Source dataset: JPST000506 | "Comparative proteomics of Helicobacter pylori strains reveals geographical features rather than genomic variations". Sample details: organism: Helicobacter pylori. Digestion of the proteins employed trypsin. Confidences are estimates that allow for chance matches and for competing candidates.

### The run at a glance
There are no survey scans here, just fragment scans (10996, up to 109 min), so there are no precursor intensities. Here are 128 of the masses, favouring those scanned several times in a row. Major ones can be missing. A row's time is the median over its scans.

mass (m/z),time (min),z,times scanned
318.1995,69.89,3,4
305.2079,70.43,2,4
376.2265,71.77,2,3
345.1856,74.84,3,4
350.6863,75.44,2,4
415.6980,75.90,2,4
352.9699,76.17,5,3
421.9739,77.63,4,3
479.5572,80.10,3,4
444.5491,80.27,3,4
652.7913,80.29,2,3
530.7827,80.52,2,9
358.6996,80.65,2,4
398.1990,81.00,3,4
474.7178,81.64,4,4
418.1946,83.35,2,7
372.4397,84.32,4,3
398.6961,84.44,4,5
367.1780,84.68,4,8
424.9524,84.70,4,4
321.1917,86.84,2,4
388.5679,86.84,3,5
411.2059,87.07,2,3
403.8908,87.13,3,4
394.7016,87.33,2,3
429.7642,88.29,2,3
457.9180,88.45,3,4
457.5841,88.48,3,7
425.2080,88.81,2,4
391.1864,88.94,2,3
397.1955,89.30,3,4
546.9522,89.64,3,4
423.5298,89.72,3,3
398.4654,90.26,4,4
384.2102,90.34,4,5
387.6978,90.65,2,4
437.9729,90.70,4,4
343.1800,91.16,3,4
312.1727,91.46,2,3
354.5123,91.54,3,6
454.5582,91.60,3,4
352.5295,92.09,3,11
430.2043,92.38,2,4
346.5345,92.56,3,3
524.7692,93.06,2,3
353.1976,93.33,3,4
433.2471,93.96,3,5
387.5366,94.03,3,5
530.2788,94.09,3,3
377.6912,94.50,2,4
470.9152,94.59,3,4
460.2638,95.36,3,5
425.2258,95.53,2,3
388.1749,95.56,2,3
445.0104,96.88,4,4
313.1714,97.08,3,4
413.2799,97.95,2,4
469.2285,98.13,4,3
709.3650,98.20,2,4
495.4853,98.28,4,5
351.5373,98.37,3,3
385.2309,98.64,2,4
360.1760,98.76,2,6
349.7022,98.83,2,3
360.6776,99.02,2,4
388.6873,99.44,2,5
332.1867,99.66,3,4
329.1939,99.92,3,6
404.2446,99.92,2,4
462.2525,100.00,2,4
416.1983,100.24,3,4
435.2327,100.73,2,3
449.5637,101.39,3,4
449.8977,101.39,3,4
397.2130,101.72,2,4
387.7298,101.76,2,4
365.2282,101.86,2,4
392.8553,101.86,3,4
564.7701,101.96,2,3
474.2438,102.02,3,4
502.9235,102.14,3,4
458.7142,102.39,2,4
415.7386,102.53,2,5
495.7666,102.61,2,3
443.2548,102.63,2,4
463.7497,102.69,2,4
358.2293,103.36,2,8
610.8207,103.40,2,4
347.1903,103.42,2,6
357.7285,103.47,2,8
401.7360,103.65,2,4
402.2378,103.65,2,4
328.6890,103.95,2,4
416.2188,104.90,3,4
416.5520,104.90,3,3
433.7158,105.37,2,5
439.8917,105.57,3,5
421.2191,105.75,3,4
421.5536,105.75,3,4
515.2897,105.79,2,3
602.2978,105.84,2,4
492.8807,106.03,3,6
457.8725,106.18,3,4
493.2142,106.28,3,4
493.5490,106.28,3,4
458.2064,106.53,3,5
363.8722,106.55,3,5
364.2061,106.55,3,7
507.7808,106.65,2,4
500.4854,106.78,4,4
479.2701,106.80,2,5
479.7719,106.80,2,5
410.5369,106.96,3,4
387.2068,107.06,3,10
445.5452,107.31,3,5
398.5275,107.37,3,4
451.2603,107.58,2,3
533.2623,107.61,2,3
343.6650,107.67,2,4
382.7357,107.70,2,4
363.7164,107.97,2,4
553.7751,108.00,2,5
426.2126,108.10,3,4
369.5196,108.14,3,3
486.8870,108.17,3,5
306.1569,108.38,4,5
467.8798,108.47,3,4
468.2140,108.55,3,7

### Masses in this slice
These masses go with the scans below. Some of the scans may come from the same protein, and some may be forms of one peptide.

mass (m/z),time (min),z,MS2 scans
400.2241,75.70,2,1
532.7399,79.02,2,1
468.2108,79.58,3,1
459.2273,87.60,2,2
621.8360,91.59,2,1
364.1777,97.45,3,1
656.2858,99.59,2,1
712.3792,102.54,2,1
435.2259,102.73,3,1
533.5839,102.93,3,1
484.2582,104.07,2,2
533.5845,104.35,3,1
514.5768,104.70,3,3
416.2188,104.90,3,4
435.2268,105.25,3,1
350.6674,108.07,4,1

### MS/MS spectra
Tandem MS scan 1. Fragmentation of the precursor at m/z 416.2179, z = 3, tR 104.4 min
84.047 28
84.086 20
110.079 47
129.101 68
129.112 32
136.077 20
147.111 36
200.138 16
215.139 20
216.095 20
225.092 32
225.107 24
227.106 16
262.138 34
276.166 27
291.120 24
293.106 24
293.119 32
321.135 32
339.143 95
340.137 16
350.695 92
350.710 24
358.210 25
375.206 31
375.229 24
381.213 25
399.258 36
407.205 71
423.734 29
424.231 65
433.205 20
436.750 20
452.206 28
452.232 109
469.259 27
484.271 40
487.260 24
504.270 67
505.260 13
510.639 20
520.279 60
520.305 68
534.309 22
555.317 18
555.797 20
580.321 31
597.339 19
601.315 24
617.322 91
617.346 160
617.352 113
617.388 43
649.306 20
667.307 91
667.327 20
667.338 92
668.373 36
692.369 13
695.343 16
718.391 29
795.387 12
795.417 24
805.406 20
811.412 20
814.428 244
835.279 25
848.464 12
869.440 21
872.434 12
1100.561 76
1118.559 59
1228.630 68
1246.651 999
Peptide call: HSNIKYELDK
How sure: probable
Source protein: Inorganic pyrophosphatase (ppa, P56153)
Marked peaks:
  147.111 y1
  262.138 y2
  375.229 y3
  504.270 y4
  667.327 y5
  795.417 y6
  339.143 b3
  452.232 b4
  580.321 b5
  872.434 b7
  129.101 y1-H2O
  321.135 b3-H2O
  424.231 a4
  1246.651 prec
  136.077 Imm-Y

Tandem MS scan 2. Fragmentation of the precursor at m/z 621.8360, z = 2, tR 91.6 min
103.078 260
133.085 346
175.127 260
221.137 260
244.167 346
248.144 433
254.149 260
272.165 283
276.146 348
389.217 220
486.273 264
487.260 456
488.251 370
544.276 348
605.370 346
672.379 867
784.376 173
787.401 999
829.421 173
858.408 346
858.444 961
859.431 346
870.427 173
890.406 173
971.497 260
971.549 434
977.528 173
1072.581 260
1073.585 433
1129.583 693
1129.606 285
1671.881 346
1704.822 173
Peptide call: IGTLADK(cam)PNEK
How sure: uncertain
Other contenders: IGTLADKPNE(cam)K [outside chance]
Source protein: a variant or close relative of L-glutamate gamma-semialdehyde dehydrogenase (A0A6F8ESG6), if the peptide is right
Marked peaks for the first candidate:
  487.260 y4
  672.379 y5
  787.401 y6
  858.444 y7
  971.549 y8
  486.273 y8^2
  1072.581 y9
  1129.583 y10
  272.165 b3
  254.149 b3-H2O
  244.167 a3

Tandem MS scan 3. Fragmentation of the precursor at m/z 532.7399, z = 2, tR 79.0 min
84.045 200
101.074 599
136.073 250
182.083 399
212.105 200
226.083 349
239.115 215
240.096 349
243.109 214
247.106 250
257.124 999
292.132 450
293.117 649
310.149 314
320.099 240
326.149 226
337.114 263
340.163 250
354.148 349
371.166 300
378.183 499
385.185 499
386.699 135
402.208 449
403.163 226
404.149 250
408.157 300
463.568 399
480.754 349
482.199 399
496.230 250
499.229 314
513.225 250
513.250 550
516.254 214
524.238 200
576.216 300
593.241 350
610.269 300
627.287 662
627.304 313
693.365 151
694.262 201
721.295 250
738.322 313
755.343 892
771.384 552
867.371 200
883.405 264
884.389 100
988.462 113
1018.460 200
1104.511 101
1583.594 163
Peptide call: (cam)-AQQQNQQY
How sure: uncertain
Source protein: Nickel transporter (C2R92_06145, A0A1V3ATT7), if the peptide is right
Marked peaks:
  182.083 y1
  257.124 b2
  385.185 b3
  513.250 b4
  627.287 b5
  755.343 b6
  883.405 b7
  292.132 y2-H2O
  293.117 y2-NH3
  239.115 b2-H2O
  240.096 b2-NH3
  610.269 b5-NH3
  738.322 b6-NH3
  524.238 prec-NH3^2
  499.229 internal-QQQN
  84.045 Imm-Q-NH3

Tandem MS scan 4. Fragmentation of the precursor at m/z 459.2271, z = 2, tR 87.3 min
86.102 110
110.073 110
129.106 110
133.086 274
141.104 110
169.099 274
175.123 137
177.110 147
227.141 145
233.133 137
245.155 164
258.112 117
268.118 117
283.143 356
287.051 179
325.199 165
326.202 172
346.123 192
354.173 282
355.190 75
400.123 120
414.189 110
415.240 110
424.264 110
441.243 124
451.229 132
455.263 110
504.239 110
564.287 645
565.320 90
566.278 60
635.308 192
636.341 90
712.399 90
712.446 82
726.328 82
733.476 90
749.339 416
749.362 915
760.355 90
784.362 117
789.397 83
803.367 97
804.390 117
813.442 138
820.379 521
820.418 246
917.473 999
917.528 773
Peptide call: PANAPYER
How sure: secure
Source protein: 6-phosphogluconolactonase (pgl, A0AAD1DCH5)
Marked peaks:
  564.287 y4
  635.308 y5
  749.362 y6
  820.379 y7
  169.099 b2
  283.143 b3
  354.173 b4
  451.229 b5
  803.367 y7-NH3
  141.104 a2

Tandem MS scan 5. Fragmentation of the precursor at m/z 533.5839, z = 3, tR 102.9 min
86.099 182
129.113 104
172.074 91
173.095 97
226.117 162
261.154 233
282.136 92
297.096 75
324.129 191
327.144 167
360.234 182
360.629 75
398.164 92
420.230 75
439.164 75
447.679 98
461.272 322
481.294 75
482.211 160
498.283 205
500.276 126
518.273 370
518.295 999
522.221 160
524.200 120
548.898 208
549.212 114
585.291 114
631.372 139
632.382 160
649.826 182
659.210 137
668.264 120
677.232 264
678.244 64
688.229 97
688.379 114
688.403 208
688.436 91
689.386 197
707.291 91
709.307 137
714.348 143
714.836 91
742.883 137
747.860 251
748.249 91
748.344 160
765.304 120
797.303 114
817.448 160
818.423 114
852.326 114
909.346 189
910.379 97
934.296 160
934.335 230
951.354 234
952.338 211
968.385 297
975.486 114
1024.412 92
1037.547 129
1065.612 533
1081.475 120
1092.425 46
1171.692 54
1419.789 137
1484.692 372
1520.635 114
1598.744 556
Peptide call: NGEEH(cam)SAEGLGTVNK
How sure: uncertain
Other contenders: NGEE(cam)HSAEGLGTVNK [outside chance]; (cam)-NGEEHSAEGLGTVNK [outside chance]
Source protein: a variant or close relative of Hemolysin (F7218_05725, A0A1Q2RUL0), if the peptide is right
Marked peaks for the first candidate:
  261.154 y2
  360.234 y3
  461.272 y4
  518.295 y5
  631.372 y6
  688.403 y7
  817.448 y8
  585.291 y11^2
  649.826 y12^2
  714.348 y13^2
  1484.692 y14
  172.074 b2
  968.385 b9
  1081.475 b10
  500.276 y5-H2O
  951.354 b9-NH3
  1598.744 prec
  86.099 Imm-L/I

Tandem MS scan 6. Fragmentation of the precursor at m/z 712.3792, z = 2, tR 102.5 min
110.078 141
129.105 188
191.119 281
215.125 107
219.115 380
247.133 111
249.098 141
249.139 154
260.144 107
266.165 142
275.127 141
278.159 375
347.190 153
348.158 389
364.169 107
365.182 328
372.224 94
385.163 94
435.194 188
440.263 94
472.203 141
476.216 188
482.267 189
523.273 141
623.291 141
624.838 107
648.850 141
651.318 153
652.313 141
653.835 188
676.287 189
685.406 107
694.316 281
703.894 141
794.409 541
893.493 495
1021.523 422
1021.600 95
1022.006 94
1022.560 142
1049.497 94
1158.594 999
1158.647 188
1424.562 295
Peptide call: KHHQVSIAFSGGR
How sure: probable
Source protein: 6-phosphogluconolactonase (pgl, A0AAD1DCH5)
Marked peaks:
  794.409 y8
  893.493 y9
  1021.523 y10
  1158.594 y11
  266.165 b2
  249.139 b2-NH3

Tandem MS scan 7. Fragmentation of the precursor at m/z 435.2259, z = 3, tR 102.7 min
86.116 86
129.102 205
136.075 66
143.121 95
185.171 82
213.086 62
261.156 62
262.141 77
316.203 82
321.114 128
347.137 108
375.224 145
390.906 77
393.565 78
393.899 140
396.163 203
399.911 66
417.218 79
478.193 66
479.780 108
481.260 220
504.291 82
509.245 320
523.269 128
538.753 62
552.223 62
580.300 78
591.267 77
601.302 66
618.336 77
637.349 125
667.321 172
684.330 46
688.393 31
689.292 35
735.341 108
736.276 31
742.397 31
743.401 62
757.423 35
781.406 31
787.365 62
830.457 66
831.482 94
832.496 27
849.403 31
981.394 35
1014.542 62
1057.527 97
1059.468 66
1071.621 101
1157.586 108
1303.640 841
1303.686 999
Compared with scan 1, this peptide measures about 57.02 Da heavier. Recurring here: scan 1's y2, y3 and y5. Shifted by that mass: scan 1's b3 to 396.163, b4 to 509.245, b5 to 637.349.
Peptide call: (cam)-HSNIKYELDK
How sure: uncertain
Other contenders: H(cam)SNIKYELDK [outside chance]
Source protein: Inorganic pyrophosphatase (ppa, P56153), if the peptide is right
Marked peaks for the first candidate:
  262.141 y2
  375.224 y3
  667.321 y5
  396.163 b3
  509.245 b4
  637.349 b5
  129.102 y1-H2O
  136.075 Imm-Y

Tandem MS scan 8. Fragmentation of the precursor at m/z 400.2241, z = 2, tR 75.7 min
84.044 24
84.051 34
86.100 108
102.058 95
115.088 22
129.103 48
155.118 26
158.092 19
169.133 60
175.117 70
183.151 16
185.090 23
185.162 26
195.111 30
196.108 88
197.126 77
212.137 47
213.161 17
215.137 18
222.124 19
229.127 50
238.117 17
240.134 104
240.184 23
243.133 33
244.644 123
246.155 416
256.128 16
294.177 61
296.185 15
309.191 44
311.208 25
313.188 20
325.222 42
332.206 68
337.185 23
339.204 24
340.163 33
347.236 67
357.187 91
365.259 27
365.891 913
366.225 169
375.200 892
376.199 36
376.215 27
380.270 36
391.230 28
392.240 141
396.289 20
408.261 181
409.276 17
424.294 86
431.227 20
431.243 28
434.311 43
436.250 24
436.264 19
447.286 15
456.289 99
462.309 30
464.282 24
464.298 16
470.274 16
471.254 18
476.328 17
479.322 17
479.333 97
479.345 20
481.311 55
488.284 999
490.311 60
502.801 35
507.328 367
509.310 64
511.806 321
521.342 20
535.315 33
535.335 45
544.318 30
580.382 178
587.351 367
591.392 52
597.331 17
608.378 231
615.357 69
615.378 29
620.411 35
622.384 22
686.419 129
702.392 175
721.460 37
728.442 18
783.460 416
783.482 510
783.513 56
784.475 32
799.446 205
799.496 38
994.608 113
Peptide call: PSAINAAR
How sure: favoured
Source protein: Adhesin-binding fucosylated histo-blood group antigen (babB, Q7WV77), if the peptide is right
Marked peaks:
  175.117 y1
  246.155 y2
  431.243 y4
  544.318 y5
  615.357 y6
  702.392 y7
  185.090 b2
  256.128 b3
  158.092 y1-NH3
  229.127 y2-NH3
  238.117 b3-H2O

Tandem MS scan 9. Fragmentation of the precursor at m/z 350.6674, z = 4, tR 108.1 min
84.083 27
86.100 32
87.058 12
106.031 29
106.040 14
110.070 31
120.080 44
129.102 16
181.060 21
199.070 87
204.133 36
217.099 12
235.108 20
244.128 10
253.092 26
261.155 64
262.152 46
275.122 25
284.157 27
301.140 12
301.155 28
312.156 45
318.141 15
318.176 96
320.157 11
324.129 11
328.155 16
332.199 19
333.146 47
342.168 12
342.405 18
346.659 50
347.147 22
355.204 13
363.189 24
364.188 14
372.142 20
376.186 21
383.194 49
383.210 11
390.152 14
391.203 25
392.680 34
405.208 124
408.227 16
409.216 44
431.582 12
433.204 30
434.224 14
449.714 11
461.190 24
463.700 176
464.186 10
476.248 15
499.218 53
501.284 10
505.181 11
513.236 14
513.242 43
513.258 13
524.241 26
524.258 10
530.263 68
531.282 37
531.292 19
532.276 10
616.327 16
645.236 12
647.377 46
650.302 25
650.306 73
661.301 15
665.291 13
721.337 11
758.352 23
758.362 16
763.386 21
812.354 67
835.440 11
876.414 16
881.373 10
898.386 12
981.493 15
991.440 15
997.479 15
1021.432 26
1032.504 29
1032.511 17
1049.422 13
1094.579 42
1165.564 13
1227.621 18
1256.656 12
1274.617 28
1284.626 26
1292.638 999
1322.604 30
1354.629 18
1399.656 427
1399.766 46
Peptide call: DGH(cam)FKPHDFSR
How sure: outside chance
Other contenders: (cam)-DGHFKPHDFSR [outside chance]; DGHFK(cam)PHDFSR [outside chance]
Source protein: Alcohol dehydrogenase (AM496_02885, A0ABD4B6E0), if the peptide is right
Marked peaks for the first candidate:
  262.152 y2
  409.216 y3
  524.241 y4
  661.301 y5
  758.362 y6
  1227.621 y9
  1284.626 y10
  876.414 b7
  991.440 b8
  391.203 y3-H2O
  721.337 b6-H2O
  1399.656 prec
  110.070 Imm-H
  120.080 Imm-F

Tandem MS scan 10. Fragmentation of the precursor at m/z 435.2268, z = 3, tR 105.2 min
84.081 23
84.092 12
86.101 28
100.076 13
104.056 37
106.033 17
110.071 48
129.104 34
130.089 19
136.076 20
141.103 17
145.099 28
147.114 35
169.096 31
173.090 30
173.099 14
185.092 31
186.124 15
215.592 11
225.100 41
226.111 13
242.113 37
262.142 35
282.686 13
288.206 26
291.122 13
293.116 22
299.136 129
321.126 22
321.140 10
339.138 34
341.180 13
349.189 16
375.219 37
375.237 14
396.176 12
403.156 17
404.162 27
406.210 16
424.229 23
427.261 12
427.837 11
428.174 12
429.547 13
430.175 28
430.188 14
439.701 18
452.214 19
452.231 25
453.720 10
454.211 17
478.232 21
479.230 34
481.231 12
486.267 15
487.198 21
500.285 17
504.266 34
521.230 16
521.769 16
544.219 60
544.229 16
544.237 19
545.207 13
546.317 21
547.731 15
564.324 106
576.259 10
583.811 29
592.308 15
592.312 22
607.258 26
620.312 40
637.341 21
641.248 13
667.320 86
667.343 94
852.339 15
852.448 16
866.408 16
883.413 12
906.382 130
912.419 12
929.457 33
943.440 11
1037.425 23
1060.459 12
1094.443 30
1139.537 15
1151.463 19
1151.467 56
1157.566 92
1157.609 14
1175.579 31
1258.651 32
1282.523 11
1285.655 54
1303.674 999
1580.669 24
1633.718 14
Relative to scan 1, the neutral mass is about 57.03 Da heavier. Recurring here: that scan's b3, b4, y1, y2, y3, y4 and y5. Shifted by that mass: that scan's b5 to 637.341, b7 to 929.457, y6 to 852.448.
Peptide call: HSNIK(cam)YELDK
How sure: probable
Source protein: Inorganic pyrophosphatase (ppa, P56153)
Marked peaks:
  147.114 y1
  262.142 y2
  375.219 y3
  504.266 y4
  667.320 y5
  852.448 y6
  583.811 y9^2
  225.100 b2
  339.138 b3
  452.231 b4
  637.341 b5
  929.457 b7
  521.769 b8^2
  1157.566 b9
  129.104 y1-H2O
  130.089 y1-NH3
  321.126 b3-H2O
  620.312 b5-NH3
  912.419 b7-NH3
  1139.537 b9-H2O
  424.229 a4
  429.547 prec-NH3^3
  1303.674 prec
  84.081 Imm-K-NH3
  110.071 Imm-H
  136.076 Imm-Y

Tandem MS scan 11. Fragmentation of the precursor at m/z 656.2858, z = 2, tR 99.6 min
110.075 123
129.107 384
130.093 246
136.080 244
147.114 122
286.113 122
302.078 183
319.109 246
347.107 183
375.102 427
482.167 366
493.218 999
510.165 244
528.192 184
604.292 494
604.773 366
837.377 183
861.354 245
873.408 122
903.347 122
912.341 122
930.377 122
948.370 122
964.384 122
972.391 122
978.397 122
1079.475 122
Peptide call: none found

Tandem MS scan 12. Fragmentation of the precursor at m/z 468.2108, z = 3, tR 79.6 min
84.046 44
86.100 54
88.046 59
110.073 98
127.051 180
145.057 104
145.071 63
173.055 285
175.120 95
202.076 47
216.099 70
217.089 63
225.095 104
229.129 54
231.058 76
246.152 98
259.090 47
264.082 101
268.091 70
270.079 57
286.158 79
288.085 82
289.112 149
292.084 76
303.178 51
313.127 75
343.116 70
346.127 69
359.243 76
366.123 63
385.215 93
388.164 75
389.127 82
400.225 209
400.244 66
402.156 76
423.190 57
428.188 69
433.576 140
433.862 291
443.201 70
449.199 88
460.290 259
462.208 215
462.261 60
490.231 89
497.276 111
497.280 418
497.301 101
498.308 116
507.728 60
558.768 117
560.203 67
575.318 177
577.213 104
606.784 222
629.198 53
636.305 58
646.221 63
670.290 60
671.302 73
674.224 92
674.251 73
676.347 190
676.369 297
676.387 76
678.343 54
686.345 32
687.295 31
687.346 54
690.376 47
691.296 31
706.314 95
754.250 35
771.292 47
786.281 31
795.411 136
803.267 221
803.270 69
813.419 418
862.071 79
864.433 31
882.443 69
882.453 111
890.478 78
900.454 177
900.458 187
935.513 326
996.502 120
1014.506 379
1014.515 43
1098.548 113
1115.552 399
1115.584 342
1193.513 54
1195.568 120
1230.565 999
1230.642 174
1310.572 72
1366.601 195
Peptide call: GDDTNSHTDTLAR
How sure: secure
Source protein: Agmatine deiminase (F7218_03445, A0A7K1NZR9)
Marked peaks:
  175.120 y1
  246.152 y2
  359.243 y3
  460.290 y4
  575.318 y5
  676.369 y6
  813.419 y7
  900.454 y8
  1014.506 y9
  1115.552 y10
  1230.565 y11
  173.055 b2
  288.085 b3
  389.127 b4
  229.129 y2-NH3
  795.411 y7-H2O
  882.443 y8-H2O
  996.502 y9-H2O
  606.784 y11-H2O^2
  270.079 b3-H2O
  462.208 prec-H2O^3
  86.100 Imm-L/I
  110.073 Imm-H

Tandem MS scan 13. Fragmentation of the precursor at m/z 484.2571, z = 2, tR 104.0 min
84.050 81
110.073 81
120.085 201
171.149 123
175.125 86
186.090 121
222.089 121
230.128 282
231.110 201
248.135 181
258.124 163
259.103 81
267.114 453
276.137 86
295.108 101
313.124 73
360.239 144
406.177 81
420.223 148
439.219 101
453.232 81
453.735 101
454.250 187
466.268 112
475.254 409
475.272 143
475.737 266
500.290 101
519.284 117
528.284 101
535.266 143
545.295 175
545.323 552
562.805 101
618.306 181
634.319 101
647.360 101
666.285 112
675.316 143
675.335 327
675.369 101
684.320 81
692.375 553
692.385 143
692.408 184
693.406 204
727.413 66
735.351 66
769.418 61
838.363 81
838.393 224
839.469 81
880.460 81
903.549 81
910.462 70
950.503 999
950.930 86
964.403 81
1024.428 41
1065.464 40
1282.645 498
Peptide call: QFFGQK(cam)R
How sure: favoured
Source protein: Adhesin-binding fucosylated histo-blood group antigen (babB, Q7WV77), if the peptide is right
Marked peaks:
  360.239 y2
  545.323 y4
  692.385 y5
  839.469 y6
  420.223 y6^2
  276.137 b2
  528.284 y4-NH3
  675.369 y5-NH3
  258.124 b2-H2O
  259.103 b2-NH3
  406.177 b3-NH3
  248.135 a2
  475.254 prec-H2O^2
  475.737 prec-NH3^2
  120.085 Imm-F

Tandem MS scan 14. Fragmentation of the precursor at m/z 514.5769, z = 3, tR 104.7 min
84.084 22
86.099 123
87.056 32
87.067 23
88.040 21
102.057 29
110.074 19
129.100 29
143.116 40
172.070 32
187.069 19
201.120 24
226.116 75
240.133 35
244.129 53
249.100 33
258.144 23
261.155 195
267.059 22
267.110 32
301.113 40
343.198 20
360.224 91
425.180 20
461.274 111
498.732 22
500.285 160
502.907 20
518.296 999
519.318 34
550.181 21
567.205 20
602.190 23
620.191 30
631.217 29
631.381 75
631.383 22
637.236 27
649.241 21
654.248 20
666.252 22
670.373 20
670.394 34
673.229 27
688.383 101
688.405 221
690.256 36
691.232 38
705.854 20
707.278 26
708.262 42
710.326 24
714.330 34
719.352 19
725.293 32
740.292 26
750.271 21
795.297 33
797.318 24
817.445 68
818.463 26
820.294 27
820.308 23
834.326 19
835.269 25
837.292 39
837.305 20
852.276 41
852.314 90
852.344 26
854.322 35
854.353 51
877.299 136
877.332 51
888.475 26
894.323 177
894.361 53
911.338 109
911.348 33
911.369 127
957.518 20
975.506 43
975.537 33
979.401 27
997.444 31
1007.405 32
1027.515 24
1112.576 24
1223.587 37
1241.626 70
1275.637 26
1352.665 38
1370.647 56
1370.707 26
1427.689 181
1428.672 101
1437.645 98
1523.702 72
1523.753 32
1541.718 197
Peptide call: NGEEHSAEGLGTVNK
How sure: secure
Source protein: a variant or close relative of Hemolysin (F7218_05725, A0A1Q2RUL0)
Marked peaks:
  261.155 y2
  360.224 y3
  461.274 y4
  518.296 y5
  631.381 y6
  688.405 y7
  817.445 y8
  888.475 y9
  975.506 y10
  1112.576 y11
  1241.626 y12
  1370.647 y13
  1427.689 y14
  714.330 y14^2
  172.070 b2
  301.113 b3
  567.205 b5
  654.248 b6
  725.293 b7
  854.322 b8
  911.348 b9
  129.100 y1-H2O
  244.129 y2-NH3
  343.198 y3-NH3
  500.285 y5-H2O
  670.394 y7-H2O
  957.518 y10-H2O
  1223.587 y12-H2O
  1352.665 y13-H2O
  550.181 b5-NH3
  707.278 b7-H2O
  708.262 b7-NH3
  837.305 b8-NH3
  894.323 b9-NH3
  1007.405 b10-NH3
  87.056 a1
  1541.718 prec
  240.133 internal-GTV-H2O
  249.100 internal-EH-H2O
  258.144 internal-GTV
  267.110 internal-EH
  425.180 internal-EHSA
  86.099 Imm-L/I

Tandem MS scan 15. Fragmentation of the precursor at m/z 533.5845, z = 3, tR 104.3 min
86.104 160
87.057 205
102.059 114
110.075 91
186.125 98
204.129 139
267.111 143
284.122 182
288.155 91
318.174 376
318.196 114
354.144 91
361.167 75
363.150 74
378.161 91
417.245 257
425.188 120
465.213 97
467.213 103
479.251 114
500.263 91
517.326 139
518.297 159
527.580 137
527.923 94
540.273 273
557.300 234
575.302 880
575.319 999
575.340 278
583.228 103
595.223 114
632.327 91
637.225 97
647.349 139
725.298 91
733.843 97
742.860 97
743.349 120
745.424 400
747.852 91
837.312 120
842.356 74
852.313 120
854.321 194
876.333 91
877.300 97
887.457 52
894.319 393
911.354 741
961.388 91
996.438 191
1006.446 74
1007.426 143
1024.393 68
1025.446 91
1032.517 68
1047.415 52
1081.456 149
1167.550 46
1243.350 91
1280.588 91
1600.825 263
Peptide call: unknown

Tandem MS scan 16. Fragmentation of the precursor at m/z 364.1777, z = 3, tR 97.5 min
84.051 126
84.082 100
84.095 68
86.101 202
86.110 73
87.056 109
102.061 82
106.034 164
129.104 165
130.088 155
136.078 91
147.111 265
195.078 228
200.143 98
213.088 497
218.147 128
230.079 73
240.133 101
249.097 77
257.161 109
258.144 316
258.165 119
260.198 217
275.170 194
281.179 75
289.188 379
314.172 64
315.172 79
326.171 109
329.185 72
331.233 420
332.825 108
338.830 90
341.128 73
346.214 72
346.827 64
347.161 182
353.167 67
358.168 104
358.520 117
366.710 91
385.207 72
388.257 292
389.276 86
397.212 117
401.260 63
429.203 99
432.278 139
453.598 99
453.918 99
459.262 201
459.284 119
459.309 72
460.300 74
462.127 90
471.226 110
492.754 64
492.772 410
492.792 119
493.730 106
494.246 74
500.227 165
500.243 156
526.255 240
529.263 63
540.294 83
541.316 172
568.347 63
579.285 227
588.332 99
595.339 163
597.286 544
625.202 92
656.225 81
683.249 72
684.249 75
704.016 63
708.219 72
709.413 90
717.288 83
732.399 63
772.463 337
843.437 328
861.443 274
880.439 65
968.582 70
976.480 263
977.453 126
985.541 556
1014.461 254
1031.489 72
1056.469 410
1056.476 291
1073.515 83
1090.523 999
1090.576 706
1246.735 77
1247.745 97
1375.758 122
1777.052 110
Peptide call: NDEHYTALK
How sure: secure
Source protein: Agmatine deiminase (F7218_03445, A0A7K1NZR9)
Marked peaks:
  147.111 y1
  260.198 y2
  331.233 y3
  432.278 y4
  595.339 y5
  732.399 y6
  366.710 y6^2
  861.443 y7
  976.480 y8
  230.079 b2
  130.088 y1-NH3
  843.437 y7-H2O
  87.056 a1
  358.168 prec-H2O^3
  136.078 Imm-Y

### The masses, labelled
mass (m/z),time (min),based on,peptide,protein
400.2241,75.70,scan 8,PSAINAAR (uncertain),"babB, if the peptide is right"
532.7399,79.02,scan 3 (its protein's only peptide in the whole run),(cam)-AQQQNQQY (uncertain),"Nickel transporter (A0A1V3ATT7), if the peptide is right (rests on one peptide)"
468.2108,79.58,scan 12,GDDTNSHTDTLAR,Agmatine deiminase (A0A7K1NZR9)
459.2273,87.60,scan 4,PANAPYER,pgl
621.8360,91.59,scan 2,IGTLADK(cam)PNEK (uncertain),"a variant or close relative of L-glutamate gamma-semialdehyde dehydrogenase (A0A6F8ESG6), if the peptide is right"
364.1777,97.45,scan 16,NDEHYTALK,Agmatine deiminase (A0A7K1NZR9)
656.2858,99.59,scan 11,unassigned,-
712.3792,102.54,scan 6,KHHQVSIAFSGGR,pgl
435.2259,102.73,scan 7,(cam)-HSNIKYELDK (uncertain),"ppa, if the peptide is right"
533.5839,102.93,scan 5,NGEEH(cam)SAEGLGTVNK (only a guess),"a variant or close relative of Hemolysin (A0A1Q2RUL0), if the peptide is right"
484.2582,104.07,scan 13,QFFGQK(cam)R (uncertain),"babB, if the peptide is right"
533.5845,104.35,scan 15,unassigned,-
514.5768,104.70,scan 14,NGEEHSAEGLGTVNK,a variant or close relative of Hemolysin (A0A1Q2RUL0)
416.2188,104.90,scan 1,HSNIKYELDK,ppa
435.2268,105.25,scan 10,HSNIK(cam)YELDK,ppa
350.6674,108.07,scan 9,DGH(cam)FKPHDFSR (only a guess),"Alcohol dehydrogenase (A0ABD4B6E0), if the peptide is right"

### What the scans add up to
- Scans 4 and 6: 2 peptides of 6-phosphogluconolactonase (pgl, A0AAD1DCH5). These scans cover residues 32-44 and 161-168 of its 227 residues.
- Scans 12 and 16: 2 peptides of Agmatine deiminase (F7218_03445, A0A7K1NZR9). These scans cover residues 196-208 and 224-232 of its 330 residues.